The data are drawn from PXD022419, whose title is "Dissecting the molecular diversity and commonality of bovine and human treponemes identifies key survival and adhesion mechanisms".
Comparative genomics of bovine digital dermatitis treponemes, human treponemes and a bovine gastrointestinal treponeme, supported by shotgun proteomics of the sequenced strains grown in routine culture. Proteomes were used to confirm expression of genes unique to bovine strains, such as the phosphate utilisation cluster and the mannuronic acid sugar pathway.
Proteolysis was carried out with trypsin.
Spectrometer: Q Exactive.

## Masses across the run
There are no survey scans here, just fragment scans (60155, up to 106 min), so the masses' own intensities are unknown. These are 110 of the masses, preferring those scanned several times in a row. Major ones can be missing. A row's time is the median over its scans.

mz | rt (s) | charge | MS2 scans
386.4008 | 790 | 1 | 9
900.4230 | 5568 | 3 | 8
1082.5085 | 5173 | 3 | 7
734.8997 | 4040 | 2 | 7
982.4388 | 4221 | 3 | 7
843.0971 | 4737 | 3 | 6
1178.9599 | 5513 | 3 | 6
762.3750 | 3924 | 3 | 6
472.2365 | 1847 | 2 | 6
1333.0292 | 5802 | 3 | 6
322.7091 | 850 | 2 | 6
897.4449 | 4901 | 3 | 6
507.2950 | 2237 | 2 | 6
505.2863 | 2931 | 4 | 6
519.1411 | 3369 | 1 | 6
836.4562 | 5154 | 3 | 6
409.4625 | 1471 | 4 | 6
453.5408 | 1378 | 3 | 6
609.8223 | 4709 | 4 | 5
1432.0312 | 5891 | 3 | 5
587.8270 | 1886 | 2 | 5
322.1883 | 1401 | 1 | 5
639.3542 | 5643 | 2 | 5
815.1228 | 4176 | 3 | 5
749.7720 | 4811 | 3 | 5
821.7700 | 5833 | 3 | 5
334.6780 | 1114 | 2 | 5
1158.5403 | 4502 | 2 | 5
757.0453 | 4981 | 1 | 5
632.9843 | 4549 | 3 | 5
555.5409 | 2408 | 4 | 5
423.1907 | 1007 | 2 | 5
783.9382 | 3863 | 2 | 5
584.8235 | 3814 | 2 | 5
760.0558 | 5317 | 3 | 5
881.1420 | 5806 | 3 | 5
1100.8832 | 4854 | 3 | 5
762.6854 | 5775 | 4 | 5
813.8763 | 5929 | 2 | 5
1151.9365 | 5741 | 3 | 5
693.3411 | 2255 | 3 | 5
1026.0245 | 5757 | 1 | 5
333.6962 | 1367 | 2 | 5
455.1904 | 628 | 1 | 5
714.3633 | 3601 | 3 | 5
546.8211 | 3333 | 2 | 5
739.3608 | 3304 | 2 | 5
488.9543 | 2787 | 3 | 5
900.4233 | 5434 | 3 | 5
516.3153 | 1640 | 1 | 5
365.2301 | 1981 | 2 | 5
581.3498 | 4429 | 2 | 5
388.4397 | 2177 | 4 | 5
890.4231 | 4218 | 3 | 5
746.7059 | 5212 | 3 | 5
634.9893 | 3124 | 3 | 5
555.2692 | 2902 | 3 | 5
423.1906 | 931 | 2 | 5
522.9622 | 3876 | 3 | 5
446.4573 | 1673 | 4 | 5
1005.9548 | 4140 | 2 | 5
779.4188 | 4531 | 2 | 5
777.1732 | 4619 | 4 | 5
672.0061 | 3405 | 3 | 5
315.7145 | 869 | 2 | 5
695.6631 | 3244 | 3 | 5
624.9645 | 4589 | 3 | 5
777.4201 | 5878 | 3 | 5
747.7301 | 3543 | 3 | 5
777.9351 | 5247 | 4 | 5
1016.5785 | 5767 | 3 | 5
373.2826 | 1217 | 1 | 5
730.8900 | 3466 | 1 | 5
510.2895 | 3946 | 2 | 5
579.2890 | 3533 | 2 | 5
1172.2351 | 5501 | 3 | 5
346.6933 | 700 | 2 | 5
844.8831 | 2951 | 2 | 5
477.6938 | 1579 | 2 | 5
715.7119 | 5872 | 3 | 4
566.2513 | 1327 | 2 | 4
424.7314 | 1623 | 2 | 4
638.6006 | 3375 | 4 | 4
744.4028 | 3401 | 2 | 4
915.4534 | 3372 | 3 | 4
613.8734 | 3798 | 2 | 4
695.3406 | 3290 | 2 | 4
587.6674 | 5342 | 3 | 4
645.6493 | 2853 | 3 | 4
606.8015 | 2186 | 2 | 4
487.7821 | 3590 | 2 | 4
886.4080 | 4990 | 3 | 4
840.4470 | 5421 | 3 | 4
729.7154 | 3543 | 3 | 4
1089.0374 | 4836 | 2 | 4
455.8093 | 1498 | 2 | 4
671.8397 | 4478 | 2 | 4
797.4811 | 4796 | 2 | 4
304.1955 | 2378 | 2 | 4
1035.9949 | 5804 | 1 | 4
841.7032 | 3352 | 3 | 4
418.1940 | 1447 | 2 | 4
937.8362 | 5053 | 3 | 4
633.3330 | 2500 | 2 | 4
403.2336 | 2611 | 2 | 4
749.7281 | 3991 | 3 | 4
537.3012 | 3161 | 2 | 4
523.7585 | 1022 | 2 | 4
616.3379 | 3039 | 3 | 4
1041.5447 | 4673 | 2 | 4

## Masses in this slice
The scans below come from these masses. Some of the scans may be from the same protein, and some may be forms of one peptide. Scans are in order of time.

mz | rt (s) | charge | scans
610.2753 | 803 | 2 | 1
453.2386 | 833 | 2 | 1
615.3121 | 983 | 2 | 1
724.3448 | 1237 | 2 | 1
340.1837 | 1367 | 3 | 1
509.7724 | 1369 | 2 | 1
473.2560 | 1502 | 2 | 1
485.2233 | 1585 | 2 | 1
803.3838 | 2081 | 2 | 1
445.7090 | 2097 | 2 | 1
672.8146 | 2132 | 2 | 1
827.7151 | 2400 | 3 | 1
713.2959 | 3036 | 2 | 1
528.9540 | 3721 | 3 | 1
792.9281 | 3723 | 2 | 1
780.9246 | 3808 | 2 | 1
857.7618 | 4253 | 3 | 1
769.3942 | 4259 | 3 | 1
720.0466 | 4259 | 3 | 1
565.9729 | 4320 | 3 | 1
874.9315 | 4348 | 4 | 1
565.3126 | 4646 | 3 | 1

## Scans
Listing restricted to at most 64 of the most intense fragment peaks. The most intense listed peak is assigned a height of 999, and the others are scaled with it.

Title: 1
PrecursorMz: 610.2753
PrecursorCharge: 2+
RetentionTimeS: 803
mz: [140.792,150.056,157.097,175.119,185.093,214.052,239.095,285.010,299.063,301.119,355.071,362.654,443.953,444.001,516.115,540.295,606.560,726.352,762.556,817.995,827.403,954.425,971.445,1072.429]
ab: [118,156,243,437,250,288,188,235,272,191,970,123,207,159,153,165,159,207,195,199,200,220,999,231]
Leading candidate: TM[+15.9949]GSTGEVHER
Match confidence: 0.99
Peak assignments: {"175.119": "y1", "185.093": "b2-CH4SO", "540.295": "y4", "726.352": "y6", "827.403": "y7", "954.425": "y9-NH3", "971.445": "y9"}

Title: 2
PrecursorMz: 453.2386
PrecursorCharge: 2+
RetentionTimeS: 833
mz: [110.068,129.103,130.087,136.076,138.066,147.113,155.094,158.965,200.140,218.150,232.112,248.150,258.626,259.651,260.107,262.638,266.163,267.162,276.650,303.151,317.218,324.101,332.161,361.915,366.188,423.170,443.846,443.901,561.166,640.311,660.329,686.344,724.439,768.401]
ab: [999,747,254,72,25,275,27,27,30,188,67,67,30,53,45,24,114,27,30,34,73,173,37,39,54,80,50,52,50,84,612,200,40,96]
Leading candidate: HKYC[+57.0215]VAK
Match confidence: 0.99
Peak assignments: {"129.103": "y1-H2O", "130.087": "y1-NH3", "136.076": "imm(Y)", "147.113": "y1", "200.140": "y2-H2O", "218.150": "y2", "248.150": "b2-H2O", "266.163": "b2", "317.218": "y3", "423.170": "internal YC[+57.0215]V", "640.311": "y5", "768.401": "y6"}

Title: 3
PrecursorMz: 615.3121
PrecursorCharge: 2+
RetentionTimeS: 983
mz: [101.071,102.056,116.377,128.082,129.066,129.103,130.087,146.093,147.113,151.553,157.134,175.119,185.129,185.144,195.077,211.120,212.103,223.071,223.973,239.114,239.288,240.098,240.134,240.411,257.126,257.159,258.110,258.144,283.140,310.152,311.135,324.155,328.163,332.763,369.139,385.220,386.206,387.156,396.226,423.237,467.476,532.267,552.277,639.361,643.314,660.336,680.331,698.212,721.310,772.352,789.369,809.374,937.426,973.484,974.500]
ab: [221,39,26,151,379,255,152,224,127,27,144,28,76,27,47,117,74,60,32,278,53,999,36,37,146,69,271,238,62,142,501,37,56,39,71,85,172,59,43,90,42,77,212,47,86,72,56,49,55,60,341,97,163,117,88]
Leading candidate: QQAIEQEQQK
Match confidence: 0.99
Peak assignments: {"101.071": "a1", "102.056": "imm(E)", "129.103": "y1-H2O", "130.087": "y1-NH3", "147.113": "y1", "157.134": "internal AI-CO", "185.129": "internal AI", "239.114": "b2-H2O", "240.098": "b2-NH3", "257.126": "b2", "257.159": "y2-H2O", "258.110": "internal EQ", "258.144": "y2-NH3", "310.152": "b3-H2O", "311.135": "b3-NH3", "328.163": "b3", "385.220": "y3-H2O", "386.206": "y3-NH3", "423.237": "b4-H2O", "532.267": "y4", "552.277": "b5-H2O", "643.314": "y5-NH3", "660.336": "y5", "680.331": "b6-H2O", "772.352": "y6-NH3", "789.369": "y6", "809.374": "b7-H2O", "937.426": "b8-H2O", "973.484": "y8"}

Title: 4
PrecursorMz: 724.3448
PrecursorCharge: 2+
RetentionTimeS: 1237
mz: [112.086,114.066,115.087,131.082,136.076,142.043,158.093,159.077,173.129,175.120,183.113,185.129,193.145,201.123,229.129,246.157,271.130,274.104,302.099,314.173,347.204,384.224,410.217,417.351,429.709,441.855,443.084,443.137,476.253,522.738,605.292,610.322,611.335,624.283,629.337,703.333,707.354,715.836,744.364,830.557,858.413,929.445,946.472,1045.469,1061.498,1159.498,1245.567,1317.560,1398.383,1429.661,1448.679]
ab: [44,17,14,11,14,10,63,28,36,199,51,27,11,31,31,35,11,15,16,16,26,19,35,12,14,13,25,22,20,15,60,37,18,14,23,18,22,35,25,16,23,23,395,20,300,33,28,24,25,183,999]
Leading candidate: LSADDANREETAR
Match confidence: 0.99
Peak assignments: {"112.086": "imm(R-NH3)", "131.082": "internal SA-CO", "158.093": "y1-NH3", "159.077": "internal SA", "173.129": "a2", "175.120": "y1", "183.113": "b2-H2O", "201.123": "b2", "229.129": "y2-NH3", "246.157": "y2", "274.104": "internal SAD", "302.099": "internal ADD", "347.204": "y3", "429.709": "y7-NH3(2+)", "476.253": "y4", "522.738": "y9-NH3(2+)", "605.292": "y5", "624.283": "y11(2+)", "715.836": "parent-NH3(2+)", "744.364": "y6-NH3", "858.413": "y7-NH3", "929.445": "y8-NH3", "946.472": "y8", "1061.498": "y9", "1159.498": "y10-NH3", "1317.560": "y12-NH3"}

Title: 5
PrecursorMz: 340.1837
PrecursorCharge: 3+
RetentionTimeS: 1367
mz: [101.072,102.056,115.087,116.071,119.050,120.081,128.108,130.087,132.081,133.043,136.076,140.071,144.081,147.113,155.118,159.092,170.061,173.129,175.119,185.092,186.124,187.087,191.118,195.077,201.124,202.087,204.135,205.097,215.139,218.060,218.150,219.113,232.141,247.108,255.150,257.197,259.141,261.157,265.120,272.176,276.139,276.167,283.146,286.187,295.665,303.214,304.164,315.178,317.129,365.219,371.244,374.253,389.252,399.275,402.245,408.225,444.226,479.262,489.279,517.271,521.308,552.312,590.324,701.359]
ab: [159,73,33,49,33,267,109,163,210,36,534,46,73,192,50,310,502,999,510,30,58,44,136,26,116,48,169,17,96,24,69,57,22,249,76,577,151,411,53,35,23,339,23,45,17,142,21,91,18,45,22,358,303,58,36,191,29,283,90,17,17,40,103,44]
Leading candidate: WIETDAKR
Match confidence: 0.99
Peak assignments: {"102.056": "imm(E)", "159.092": "imm(W)", "175.119": "y1", "272.176": "a2", "286.187": "y2-NH3", "295.665": "y5(2+)", "303.214": "y2", "374.253": "y3", "489.279": "y4", "590.324": "y5", "701.359": "y6-H2O"}

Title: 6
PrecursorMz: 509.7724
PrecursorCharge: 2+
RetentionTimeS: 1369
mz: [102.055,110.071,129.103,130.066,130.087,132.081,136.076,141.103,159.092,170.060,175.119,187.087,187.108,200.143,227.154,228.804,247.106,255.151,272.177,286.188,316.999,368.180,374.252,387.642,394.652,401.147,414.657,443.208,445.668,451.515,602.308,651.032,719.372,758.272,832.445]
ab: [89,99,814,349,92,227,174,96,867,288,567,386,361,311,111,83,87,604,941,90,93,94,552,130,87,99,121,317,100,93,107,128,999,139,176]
Leading candidate: WIETDAKR
Match confidence: 0.95
Peak assignments: {"102.055": "imm(E)", "159.092": "imm(W)", "175.119": "y1", "272.177": "a2", "286.188": "y2-NH3", "374.252": "y3", "719.372": "y6", "832.445": "y7"}

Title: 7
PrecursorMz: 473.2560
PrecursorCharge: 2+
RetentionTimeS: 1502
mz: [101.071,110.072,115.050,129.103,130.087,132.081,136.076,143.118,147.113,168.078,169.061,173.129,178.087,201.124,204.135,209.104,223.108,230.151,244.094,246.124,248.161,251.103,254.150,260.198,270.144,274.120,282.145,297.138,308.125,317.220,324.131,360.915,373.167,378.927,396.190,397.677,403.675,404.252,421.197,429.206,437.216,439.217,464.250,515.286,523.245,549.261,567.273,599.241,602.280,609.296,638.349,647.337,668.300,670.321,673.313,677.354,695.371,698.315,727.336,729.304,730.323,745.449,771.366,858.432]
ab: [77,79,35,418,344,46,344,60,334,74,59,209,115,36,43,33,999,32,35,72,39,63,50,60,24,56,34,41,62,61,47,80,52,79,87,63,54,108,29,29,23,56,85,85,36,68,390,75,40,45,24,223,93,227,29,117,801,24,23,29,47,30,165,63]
Leading candidate: QGIDQSGLK
Match confidence: 0.99
Peak assignments: {"101.071": "a1", "129.103": "y1-H2O", "130.087": "y1-NH3", "147.113": "y1", "168.078": "b2-H2O", "169.061": "b2-NH3", "260.198": "y2", "282.145": "b3-NH3", "317.220": "y3", "396.190": "b4-H2O", "404.252": "y4", "464.250": "parent-H2O(2+)", "515.286": "y5-NH3", "647.337": "y6", "668.300": "b7-H2O"}

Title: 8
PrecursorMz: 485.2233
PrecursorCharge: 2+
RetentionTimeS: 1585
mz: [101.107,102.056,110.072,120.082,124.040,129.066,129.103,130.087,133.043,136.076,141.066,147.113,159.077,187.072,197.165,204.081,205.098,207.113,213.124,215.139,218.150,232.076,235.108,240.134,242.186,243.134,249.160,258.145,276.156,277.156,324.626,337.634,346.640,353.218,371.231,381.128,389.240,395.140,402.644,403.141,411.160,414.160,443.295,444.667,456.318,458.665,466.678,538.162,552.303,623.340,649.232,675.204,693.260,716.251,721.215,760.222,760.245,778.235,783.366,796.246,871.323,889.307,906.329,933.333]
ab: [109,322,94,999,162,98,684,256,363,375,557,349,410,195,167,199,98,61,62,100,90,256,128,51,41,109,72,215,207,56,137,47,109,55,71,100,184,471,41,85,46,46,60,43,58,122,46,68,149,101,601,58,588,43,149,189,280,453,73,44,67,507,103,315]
Leading candidate: GEC[+57.0215]AYLEK
Match confidence: 0.99
Peak assignments: {"101.107": "imm(K)", "102.056": "imm(E)", "129.103": "y1-H2O", "130.087": "y1-NH3", "133.043": "imm(C(cam))", "136.076": "imm(Y)", "147.113": "y1", "159.077": "a2", "187.072": "b2", "258.145": "y2-H2O", "276.156": "y2", "371.231": "y3-H2O", "389.240": "y3", "395.140": "internal C[+57.0215]AY", "552.303": "y4", "623.340": "y5", "783.366": "y6"}

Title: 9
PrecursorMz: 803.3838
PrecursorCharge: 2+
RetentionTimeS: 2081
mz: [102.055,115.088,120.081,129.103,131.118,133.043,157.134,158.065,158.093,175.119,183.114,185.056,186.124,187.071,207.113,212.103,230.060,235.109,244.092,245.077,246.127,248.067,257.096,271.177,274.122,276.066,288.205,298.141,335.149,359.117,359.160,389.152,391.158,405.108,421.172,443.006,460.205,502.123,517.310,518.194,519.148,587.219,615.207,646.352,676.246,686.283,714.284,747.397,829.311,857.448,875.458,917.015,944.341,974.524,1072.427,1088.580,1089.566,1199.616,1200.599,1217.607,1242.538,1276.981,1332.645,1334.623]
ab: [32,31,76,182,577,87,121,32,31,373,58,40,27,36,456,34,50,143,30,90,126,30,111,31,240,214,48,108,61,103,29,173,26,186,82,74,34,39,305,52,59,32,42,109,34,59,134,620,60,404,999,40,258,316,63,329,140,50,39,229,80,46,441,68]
Leading candidate: LC[+57.0215]DENVQTETQLR
Match confidence: 0.99
Peak assignments: {"102.055": "imm(E)", "133.043": "imm(C(cam))", "158.093": "y1-NH3", "175.119": "y1", "244.092": "internal EN", "245.077": "internal DE", "246.127": "a2", "271.177": "y2-NH3", "274.122": "b2", "276.066": "internal C[+57.0215]D", "288.205": "y2", "359.117": "internal DEN", "359.160": "internal QTE", "389.152": "b3", "405.108": "internal C[+57.0215]DE", "460.205": "internal QTET", "517.310": "y4", "518.194": "b4", "519.148": "internal C[+57.0215]DEN", "615.207": "b5-NH3", "646.352": "y5", "714.284": "b6-NH3", "747.397": "y6", "857.448": "y7-H2O", "875.458": "y7", "974.524": "y8", "1072.427": "b9-NH3", "1088.580": "y9", "1199.616": "y10-H2O", "1200.599": "y10-NH3", "1217.607": "y10", "1332.645": "y11"}
Likely also present: SFEGIKDDSYEC[+57.0215]R/2 at m/z 803.35, with b2 235.109, y2 335.149, b4 421.172, y6 829.311, y7 944.341, y10 1242.538

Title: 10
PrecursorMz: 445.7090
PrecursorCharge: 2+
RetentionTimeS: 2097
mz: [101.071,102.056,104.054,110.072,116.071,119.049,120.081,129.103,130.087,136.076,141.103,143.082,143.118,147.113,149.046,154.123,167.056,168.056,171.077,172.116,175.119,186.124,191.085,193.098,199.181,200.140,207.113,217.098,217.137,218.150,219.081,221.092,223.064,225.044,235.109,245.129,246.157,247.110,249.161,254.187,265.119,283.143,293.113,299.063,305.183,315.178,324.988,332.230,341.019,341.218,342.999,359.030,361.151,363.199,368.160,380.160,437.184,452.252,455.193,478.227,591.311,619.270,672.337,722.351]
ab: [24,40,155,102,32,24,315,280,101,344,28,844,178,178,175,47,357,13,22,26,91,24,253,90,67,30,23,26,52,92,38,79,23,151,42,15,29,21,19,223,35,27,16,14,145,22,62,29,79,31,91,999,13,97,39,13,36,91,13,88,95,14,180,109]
Leading candidate: SMGYFSAK
Match confidence: 0.99
Peak assignments: {"104.054": "imm(M)", "120.081": "imm(F)", "129.103": "y1-H2O", "130.087": "y1-NH3", "136.076": "imm(Y)", "147.113": "y1", "191.085": "a2", "200.140": "y2-H2O", "218.150": "y2", "219.081": "b2", "305.183": "y3", "368.160": "internal GYF", "452.252": "y4", "455.193": "internal GYFS", "672.337": "y6"}

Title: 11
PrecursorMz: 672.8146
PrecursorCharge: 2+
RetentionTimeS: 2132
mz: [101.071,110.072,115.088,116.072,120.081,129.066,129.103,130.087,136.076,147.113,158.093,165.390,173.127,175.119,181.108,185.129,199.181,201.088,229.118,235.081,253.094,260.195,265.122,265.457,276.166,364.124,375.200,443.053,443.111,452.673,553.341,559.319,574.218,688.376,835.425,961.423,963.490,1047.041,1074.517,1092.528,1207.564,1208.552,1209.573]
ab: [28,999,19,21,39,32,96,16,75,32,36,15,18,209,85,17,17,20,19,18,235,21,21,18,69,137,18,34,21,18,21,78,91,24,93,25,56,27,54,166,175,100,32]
Leading candidate: HDEQFEALAER
Match confidence: 0.99
Peak assignments: {"101.071": "imm(Q)", "110.072": "imm(H)", "120.081": "imm(F)", "158.093": "y1-NH3", "175.119": "y1", "185.129": "internal AL", "201.088": "internal EA", "235.081": "b2-H2O", "253.094": "b2", "364.124": "b3-H2O", "375.200": "y3", "559.319": "y5", "835.425": "y7", "963.490": "y8", "1074.517": "y9-H2O", "1092.528": "y9", "1207.564": "y10"}

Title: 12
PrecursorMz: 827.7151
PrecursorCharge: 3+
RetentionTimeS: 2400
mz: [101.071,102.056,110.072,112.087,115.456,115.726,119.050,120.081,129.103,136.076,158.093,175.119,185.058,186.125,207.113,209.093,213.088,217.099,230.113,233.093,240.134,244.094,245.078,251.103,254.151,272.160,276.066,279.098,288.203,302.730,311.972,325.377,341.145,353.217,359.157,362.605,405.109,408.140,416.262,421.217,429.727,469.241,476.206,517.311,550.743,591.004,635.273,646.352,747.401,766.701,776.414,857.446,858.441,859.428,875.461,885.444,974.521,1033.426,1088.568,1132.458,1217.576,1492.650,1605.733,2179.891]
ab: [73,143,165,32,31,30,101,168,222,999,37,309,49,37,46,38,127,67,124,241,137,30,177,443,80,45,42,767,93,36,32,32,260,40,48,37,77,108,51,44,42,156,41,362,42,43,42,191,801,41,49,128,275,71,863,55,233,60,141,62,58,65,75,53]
Against scan 9, this peptide measures about 875.37 Da heavier. Recurring here: that scan's y1, y2, y4, y5, y6, y7, y8 and y9.
Leading candidate: YDEPDQKLC[+57.0215]DENVQTETQLR
Match confidence: 0.99
Peak assignments: {"101.071": "imm(Q)", "102.056": "imm(E)", "112.087": "imm(R-NH3)", "136.076": "imm(Y)", "158.093": "y1-NH3", "175.119": "y1", "213.088": "internal PD", "230.113": "internal QT", "244.094": "internal DQ", "245.078": "internal DE", "251.103": "a2", "276.066": "internal C[+57.0215]D", "279.098": "b2", "288.203": "y2", "341.145": "internal PDQ", "359.157": "internal QTE", "405.109": "internal C[+57.0215]DE", "408.140": "b3", "416.262": "y3", "469.241": "internal PDQK", "517.311": "y4", "646.352": "y5", "747.401": "y6", "857.446": "y7-H2O", "858.441": "y7-NH3", "875.461": "y7", "974.521": "y8", "1088.568": "y9", "1132.458": "b9-NH3"}

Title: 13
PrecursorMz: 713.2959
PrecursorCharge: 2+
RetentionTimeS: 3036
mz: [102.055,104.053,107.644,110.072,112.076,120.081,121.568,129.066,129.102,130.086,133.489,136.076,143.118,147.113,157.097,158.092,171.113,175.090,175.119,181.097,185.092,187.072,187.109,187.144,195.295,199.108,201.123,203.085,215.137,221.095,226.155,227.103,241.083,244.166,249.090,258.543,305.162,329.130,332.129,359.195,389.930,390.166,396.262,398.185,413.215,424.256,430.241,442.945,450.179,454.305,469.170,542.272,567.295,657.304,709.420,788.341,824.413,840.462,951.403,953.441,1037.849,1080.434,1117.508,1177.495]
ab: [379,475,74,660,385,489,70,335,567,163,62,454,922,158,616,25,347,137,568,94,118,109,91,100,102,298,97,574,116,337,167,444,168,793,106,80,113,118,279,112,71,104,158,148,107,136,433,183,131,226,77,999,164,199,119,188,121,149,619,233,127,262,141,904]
Leading candidate: M[+15.9949]TPEYMDGYFR
Match confidence: 0.99
Peak assignments: {"102.055": "imm(E)", "104.053": "imm(M)", "120.081": "imm(F)", "136.076": "imm(Y)", "158.092": "y1-NH3", "175.119": "y1", "185.092": "b2-CH4SO", "221.095": "a2", "249.090": "b2", "305.162": "y2-NH3", "390.166": "internal PEY", "542.272": "y4", "657.304": "y5", "788.341": "y6", "951.403": "y7", "1080.434": "y8", "1177.495": "y9"}

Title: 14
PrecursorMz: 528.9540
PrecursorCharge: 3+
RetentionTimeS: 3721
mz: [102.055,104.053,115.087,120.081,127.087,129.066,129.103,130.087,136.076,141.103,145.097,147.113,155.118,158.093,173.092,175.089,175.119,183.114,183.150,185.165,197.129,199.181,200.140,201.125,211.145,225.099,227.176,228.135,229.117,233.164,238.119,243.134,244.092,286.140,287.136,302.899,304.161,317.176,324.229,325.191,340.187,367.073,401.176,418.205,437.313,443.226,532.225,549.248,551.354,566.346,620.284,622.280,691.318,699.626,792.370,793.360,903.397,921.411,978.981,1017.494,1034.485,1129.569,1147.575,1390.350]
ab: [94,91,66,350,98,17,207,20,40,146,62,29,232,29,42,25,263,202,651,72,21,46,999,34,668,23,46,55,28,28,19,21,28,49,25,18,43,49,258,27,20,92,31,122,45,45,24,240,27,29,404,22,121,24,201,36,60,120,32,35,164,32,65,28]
Leading candidate: NIPIILETAAMNER
Match confidence: 0.99
Peak assignments: {"102.055": "imm(E)", "104.053": "imm(M)", "145.097": "internal TA-CO", "158.093": "y1-NH3", "173.092": "internal TA", "175.119": "y1", "183.150": "internal IP-CO", "199.181": "internal II-CO", "200.140": "a2", "211.145": "internal IP", "227.176": "internal II", "228.135": "b2", "243.134": "internal LE", "244.092": "internal NE", "287.136": "y2-NH3", "304.161": "y2", "324.229": "internal IPI", "325.191": "b3", "401.176": "y3-NH3", "418.205": "y3", "437.313": "internal IPII", "532.225": "y4-NH3", "549.248": "y4", "551.354": "b5", "620.284": "y5", "691.318": "y6", "792.370": "y7", "903.397": "y8-H2O", "921.411": "y8", "1034.485": "y9", "1129.569": "y10-H2O", "1147.575": "y10"}

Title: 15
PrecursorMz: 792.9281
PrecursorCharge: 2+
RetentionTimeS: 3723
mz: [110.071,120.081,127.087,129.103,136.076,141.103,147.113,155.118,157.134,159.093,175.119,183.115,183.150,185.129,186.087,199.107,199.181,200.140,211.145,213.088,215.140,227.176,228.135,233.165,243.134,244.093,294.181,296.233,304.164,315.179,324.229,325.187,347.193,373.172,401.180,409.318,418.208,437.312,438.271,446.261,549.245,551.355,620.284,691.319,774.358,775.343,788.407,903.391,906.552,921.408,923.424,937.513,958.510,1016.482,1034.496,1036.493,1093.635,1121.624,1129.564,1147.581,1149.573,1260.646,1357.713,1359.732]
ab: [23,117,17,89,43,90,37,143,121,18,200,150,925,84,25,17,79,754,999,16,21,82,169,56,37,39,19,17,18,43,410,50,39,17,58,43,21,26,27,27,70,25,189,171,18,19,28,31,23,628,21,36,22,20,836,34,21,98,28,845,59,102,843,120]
Same neutral mass as scan 14, in a different charge state and at about the same time. The peaks in common include scan 14's y2, y3, y4, y5, y6, y8, y9 and y10.
Leading candidate: NIPIILETAAMNER
Match confidence: 0.99
Peak assignments: {"175.119": "y1", "183.150": "internal IP-CO", "199.181": "internal II-CO", "200.140": "a2", "211.145": "internal IP", "215.140": "internal LE-CO", "227.176": "internal II", "228.135": "b2", "243.134": "internal LE", "244.093": "internal NE", "304.164": "y2", "324.229": "internal IPI", "325.187": "b3", "373.172": "internal ETAA", "401.180": "y3-NH3", "418.208": "y3", "437.312": "internal IPII", "438.271": "b4", "549.245": "y4", "551.355": "b5", "620.284": "y5", "691.319": "y6", "774.358": "y7-H2O", "775.343": "y7-NH3", "903.391": "y8-H2O", "921.408": "y8", "1016.482": "y9-H2O", "1034.496": "y9", "1129.564": "y10-H2O", "1147.581": "y10", "1260.646": "y11", "1357.713": "y12"}
Likely also present: ALEEPIRQIAINAGLDGAVVAEK/3 at m/z 793.11, with y1 147.113, b2 185.129, y3 347.193, y4 446.261, b8 937.513, b10 1121.624

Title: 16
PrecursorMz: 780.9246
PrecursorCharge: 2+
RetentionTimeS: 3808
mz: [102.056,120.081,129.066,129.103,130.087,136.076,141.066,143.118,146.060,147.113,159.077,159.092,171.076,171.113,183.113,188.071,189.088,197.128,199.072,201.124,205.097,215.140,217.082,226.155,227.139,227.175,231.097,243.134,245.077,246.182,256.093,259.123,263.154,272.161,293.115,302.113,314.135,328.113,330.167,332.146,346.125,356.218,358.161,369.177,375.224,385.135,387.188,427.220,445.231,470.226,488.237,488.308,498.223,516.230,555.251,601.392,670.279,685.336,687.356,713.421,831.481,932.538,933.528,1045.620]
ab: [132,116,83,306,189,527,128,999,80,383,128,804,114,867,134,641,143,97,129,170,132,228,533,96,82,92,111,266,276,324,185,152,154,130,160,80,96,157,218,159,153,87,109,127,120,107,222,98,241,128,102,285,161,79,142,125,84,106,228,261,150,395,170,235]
Leading candidate: LGTDELTTEILEVK
Match confidence: 0.99
Peak assignments: {"102.056": "imm(E)", "129.103": "y1-H2O", "130.087": "y1-NH3", "143.118": "a2", "147.113": "y1", "171.113": "b2", "246.182": "y2", "272.161": "b3", "314.135": "internal TTE-H2O", "328.113": "internal TDE-H2O", "332.146": "internal TTE", "346.125": "internal TDE", "356.218": "internal EIL", "358.161": "internal DEL", "369.177": "b4-H2O", "375.224": "y3", "387.188": "b4", "445.231": "internal ELTT", "488.237": "a5", "488.308": "y4", "498.223": "b5-H2O", "516.230": "b5", "601.392": "y5", "687.356": "y12-NH3(2+)", "831.481": "y7", "932.538": "y8", "1045.620": "y9"}

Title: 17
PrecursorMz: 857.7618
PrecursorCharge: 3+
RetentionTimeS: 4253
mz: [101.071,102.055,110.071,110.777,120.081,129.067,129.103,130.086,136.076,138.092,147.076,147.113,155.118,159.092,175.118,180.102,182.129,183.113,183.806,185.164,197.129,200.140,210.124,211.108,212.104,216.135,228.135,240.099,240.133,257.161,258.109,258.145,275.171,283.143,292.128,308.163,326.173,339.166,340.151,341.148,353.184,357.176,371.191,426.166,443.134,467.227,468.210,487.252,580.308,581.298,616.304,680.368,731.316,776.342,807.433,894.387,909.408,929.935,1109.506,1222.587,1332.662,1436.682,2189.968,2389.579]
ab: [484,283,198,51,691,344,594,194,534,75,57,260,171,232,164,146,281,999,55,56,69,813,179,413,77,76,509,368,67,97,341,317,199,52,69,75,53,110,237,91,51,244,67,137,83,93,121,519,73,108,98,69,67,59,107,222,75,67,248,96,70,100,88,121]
Leading candidate: QVEQIVQYFDVLSKYDEPDQK
Match confidence: 0.99
Peak assignments: {"101.071": "a1", "102.055": "imm(E)", "120.081": "imm(F)", "129.103": "y1-H2O", "130.086": "y1-NH3", "136.076": "imm(Y)", "138.092": "y2(2+)", "147.113": "y1", "200.140": "a2", "210.124": "b2-H2O", "211.108": "b2-NH3", "216.135": "internal SK", "228.135": "b2", "240.099": "internal EQ-H2O", "257.161": "y2-H2O", "258.109": "internal EQ", "258.145": "y2-NH3", "275.171": "y2", "292.128": "internal QY", "339.166": "b3-H2O", "340.151": "b3-NH3", "341.148": "internal PDQ", "353.184": "internal EQI-H2O", "357.176": "b3", "371.191": "internal EQI", "426.166": "internal YFD", "467.227": "b4-H2O", "468.210": "b4-NH3", "487.252": "y4", "580.308": "b5-H2O", "581.298": "b5-NH3", "616.304": "y5", "680.368": "b6-NH3", "731.316": "y6", "807.433": "b7-H2O", "894.387": "y7", "1109.506": "y9", "1222.587": "y10", "1332.662": "b11-NH3", "1436.682": "y12"}

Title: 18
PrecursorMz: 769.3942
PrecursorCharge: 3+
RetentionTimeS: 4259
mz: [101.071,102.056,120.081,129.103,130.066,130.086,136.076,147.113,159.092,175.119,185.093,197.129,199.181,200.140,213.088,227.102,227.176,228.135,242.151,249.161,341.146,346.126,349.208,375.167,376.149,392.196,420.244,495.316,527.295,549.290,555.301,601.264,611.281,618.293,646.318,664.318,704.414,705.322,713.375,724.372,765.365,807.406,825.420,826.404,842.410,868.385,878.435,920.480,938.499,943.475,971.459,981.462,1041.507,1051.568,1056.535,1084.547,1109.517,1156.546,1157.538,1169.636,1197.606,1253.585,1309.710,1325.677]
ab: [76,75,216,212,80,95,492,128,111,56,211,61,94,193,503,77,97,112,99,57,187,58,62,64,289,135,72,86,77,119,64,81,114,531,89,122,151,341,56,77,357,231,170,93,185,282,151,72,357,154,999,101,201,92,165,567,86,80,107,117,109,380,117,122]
Leading candidate: LRQEWEEIIQLYSPENMK
Match confidence: 0.99
Peak assignments: {"101.071": "imm(Q)", "102.056": "imm(E)", "129.103": "y1-H2O", "130.086": "y1-NH3", "136.076": "imm(Y)", "147.113": "y1", "159.092": "imm(W)", "185.093": "internal SP", "199.181": "internal II-CO", "227.102": "internal PE", "227.176": "internal II", "242.151": "internal IQ", "341.146": "internal PEN", "375.167": "y3-NH3", "392.196": "y3", "527.295": "b4", "601.264": "y5-NH3", "618.293": "y5", "705.322": "y6", "713.375": "b5", "724.372": "y12-NH3(2+)", "842.410": "b6", "868.385": "y7", "971.459": "b7", "981.462": "y8", "1084.547": "b8", "1109.517": "y9", "1169.636": "a9", "1197.606": "b9", "1325.677": "b10"}
Likely also present: KFGYDLTLIPDYLTDEATTK/3 at m/z 768.73, with y3 349.208, y4 420.244, y5 549.290, b5 611.281, y6 664.318, y7 765.365, b8 938.499, y9 1041.507, y11 1253.585

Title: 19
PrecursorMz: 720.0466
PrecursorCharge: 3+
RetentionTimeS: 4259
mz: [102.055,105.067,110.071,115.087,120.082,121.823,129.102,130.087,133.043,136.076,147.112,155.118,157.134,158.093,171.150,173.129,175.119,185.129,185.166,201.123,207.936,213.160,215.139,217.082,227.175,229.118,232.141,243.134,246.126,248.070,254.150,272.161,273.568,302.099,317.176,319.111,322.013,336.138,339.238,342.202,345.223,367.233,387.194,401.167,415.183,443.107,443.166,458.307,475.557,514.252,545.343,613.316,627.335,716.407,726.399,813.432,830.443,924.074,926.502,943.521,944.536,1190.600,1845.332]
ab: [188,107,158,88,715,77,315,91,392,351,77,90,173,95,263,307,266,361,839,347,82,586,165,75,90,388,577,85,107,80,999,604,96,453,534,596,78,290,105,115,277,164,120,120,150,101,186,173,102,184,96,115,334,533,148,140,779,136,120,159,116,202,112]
Leading candidate: LVADDLVEISC[+57.0215]LNGNSLIGR
Match confidence: 0.99
Peak assignments: {"102.055": "imm(E)", "133.043": "imm(C(cam))", "158.093": "y1-NH3", "175.119": "y1", "185.166": "a2", "213.160": "b2", "232.141": "y2", "302.099": "internal ADD", "342.202": "internal LVE", "345.223": "y3", "401.167": "internal VADD", "415.183": "internal ADDL", "458.307": "y4", "514.252": "b5", "545.343": "y5", "627.335": "b6", "716.407": "y7", "726.399": "b7", "813.432": "y8-NH3", "830.443": "y8", "926.502": "y9-NH3", "943.521": "y9", "1190.600": "y11"}

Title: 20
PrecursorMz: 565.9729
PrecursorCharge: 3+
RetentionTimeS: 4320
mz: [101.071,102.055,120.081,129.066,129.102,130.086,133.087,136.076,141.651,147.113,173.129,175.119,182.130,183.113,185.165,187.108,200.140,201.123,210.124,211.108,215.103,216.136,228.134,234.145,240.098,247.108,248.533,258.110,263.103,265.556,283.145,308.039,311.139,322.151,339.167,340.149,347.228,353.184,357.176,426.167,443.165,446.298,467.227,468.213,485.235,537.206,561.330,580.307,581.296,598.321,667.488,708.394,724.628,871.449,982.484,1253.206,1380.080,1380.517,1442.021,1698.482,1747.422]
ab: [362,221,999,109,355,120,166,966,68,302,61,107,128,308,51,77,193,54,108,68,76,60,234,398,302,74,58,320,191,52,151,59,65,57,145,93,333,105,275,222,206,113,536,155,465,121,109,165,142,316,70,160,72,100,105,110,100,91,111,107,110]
Against scan 17, the neutral mass is about 875.37 Da lighter. Shared peaks include that scan's b2, b3 and y1. Moved by the same mass: scan 17's y9 to 234.145 (y2 here), y10 to 347.228 (y3 here).
Leading candidate: QVEQIVQYFDVLSK
Match confidence: 0.99
Peak assignments: {"101.071": "a1", "102.055": "imm(E)", "120.081": "imm(F)", "129.102": "y1-H2O", "130.086": "y1-NH3", "136.076": "imm(Y)", "147.113": "y1", "173.129": "internal LS-CO", "183.113": "internal LS-H2O", "187.108": "internal DV-CO", "200.140": "a2", "201.123": "internal LS", "210.124": "b2-H2O", "211.108": "b2-NH3", "215.103": "internal DV", "216.136": "y2-H2O", "228.134": "b2", "234.145": "y2", "240.098": "internal EQ-H2O", "258.110": "internal EQ", "263.103": "internal FD", "283.145": "internal YF-CO", "311.139": "internal YF", "339.167": "b3-H2O", "340.149": "b3-NH3", "347.228": "y3", "357.176": "b3", "426.167": "internal YFD", "446.298": "y4", "467.227": "b4-H2O", "468.213": "b4-NH3", "485.235": "b4", "561.330": "y5", "580.307": "b5-H2O", "581.296": "b5-NH3", "598.321": "b5", "708.394": "y6", "871.449": "y7", "982.484": "y8-NH3"}

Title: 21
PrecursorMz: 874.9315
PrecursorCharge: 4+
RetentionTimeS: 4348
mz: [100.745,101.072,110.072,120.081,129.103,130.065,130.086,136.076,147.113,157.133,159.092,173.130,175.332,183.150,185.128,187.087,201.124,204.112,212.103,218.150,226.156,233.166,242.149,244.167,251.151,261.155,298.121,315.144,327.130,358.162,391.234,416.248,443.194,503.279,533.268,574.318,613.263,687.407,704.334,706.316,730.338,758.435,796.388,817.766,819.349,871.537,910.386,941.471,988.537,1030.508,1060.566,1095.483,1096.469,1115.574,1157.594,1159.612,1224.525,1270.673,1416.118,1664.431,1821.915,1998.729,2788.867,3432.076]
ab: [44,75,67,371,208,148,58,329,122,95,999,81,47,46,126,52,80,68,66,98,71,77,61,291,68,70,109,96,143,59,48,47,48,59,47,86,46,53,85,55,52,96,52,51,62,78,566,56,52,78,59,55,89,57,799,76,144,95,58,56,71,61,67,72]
Leading candidate: LHQTDEGEWQLLFEDGSGAIIPLKDGNWEAK
Match confidence: 0.90
Peak assignments: {"101.072": "imm(Q)", "110.072": "imm(H)", "120.081": "imm(F)", "129.103": "y1-H2O", "130.086": "y1-NH3", "147.113": "y1", "157.133": "internal AI-CO", "159.092": "imm(W)", "185.128": "internal AI", "201.124": "y2-NH3", "218.150": "y2", "242.149": "internal QL", "251.151": "b2", "315.144": "internal WQ", "533.268": "y4", "704.334": "y6", "706.316": "b6-H2O", "819.349": "y7", "910.386": "b8", "941.471": "y18-H2O(2+)", "1096.469": "b9", "1157.594": "y10", "1224.525": "b10", "1270.673": "y11"}
Likely also present: SAPNDIKDTISYSIEDLALASTAPK/3 at m/z 874.12, with y2 244.167, y4 416.248, y5 503.279, y6 574.318, y7 687.407, y8 758.435

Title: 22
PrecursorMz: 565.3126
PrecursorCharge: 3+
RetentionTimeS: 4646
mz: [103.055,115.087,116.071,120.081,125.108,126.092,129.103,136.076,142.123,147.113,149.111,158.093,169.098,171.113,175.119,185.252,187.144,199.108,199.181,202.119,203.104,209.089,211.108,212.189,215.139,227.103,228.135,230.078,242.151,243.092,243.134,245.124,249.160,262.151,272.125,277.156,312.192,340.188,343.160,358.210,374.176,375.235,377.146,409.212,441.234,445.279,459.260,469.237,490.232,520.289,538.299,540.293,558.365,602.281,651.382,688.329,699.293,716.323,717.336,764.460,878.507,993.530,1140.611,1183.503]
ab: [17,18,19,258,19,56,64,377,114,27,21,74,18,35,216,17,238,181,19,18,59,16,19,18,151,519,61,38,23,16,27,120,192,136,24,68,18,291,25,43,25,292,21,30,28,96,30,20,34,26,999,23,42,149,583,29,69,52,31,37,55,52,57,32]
Leading candidate: ITPEIFDNLLYLSR
Match confidence: 0.99
Peak assignments: {"120.081": "imm(F)", "136.076": "imm(Y)", "158.093": "y1-NH3", "171.113": "internal TP-CO", "175.119": "y1", "187.144": "a2", "199.108": "internal TP", "215.139": "b2", "227.103": "internal PE", "228.135": "internal NL", "230.078": "internal DN", "243.134": "internal EI", "245.124": "y2-NH3", "249.160": "internal LY-CO", "262.151": "y2", "277.156": "internal LY", "312.192": "b3", "340.188": "internal PEI", "343.160": "internal DNL", "358.210": "y3-NH3", "375.235": "y3", "377.146": "internal FDN", "441.234": "b4", "490.232": "internal IFDN", "520.289": "y4-H2O", "538.299": "y4", "602.281": "internal PEIFD", "651.382": "y5", "716.323": "internal PEIFDN", "764.460": "y6", "878.507": "y7", "993.530": "y8", "1140.611": "y9"}

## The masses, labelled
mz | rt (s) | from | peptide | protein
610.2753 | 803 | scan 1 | TM[+15.9949]GSTGEVHER | Helix-turn-helix domain-containing protein (A0AAE6IRB6)
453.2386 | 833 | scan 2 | HKYC[+57.0215]VAK | Helix-turn-helix domain-containing protein (A0AAE6IRB6)
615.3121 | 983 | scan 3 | QQAIEQEQQK | Helix-turn-helix domain-containing protein (A0AAE6IRB6)
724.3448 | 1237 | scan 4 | LSADDANREETAR | gatC
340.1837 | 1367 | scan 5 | WIETDAKR | hprK
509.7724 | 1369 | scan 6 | WIETDAKR | hprK
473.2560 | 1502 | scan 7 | QGIDQSGLK | gatC
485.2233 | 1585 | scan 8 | GEC[+57.0215]AYLEK | hprK
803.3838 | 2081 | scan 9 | LC[+57.0215]DENVQTETQLR | gatC
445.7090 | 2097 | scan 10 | SMGYFSAK | hprK
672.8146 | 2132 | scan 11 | HDEQFEALAER | Helix-turn-helix domain-containing protein (A0AAE6IRB6)
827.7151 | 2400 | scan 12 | YDEPDQKLC[+57.0215]DENVQTETQLR | gatC
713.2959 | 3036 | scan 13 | M[+15.9949]TPEYMDGYFR | gatC
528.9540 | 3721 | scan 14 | NIPIILETAAMNER | hprK
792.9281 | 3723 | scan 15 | NIPIILETAAMNER | hprK
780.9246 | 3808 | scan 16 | LGTDELTTEILEVK | hprK
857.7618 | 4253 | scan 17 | QVEQIVQYFDVLSKYDEPDQK | gatC
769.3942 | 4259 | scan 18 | LRQEWEEIIQLYSPENMK | Helix-turn-helix domain-containing protein (A0AAE6IRB6)
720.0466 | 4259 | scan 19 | LVADDLVEISC[+57.0215]LNGNSLIGR | hprK
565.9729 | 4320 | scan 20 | QVEQIVQYFDVLSK | gatC
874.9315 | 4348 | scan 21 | LHQTDEGEWQLLFEDGSGAIIPLKDGNWEAK | Helix-turn-helix domain-containing protein (A0AAE6IRB6)
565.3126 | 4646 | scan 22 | ITPEIFDNLLYLSR | gatC

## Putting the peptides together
- Scans 1, 2, 3, 11, 18 and 21: 6 peptides of Helix-turn-helix domain-containing protein (FUT82_01315, A0AAE6IRB6, Treponema phagedenis). These scans cover residues 105-143, 155-165, 213-219 and 263-293 of its 300 residues.
- Scans 4, 7, 9, 12, 13, 17, 20 and 22: 8 peptides of Glutamyl-tRNA(Gln) amidotransferase subunit C (gatC, A0A0B7GSW9, Treponema phagedenis). These scans cover residues 6-66, 72-80 and 82-92 of its 101 residues.
- Scans 5, 6, 8, 10, 14, 15, 16 and 19: 6 peptides of HPr kinase/phosphorylase (hprK, A0AAE6ITZ5, Treponema phagedenis). These scans cover residues 66-73, 181-200, 253-266, 279-292, 295-302 and 311-318 of its 328 residues.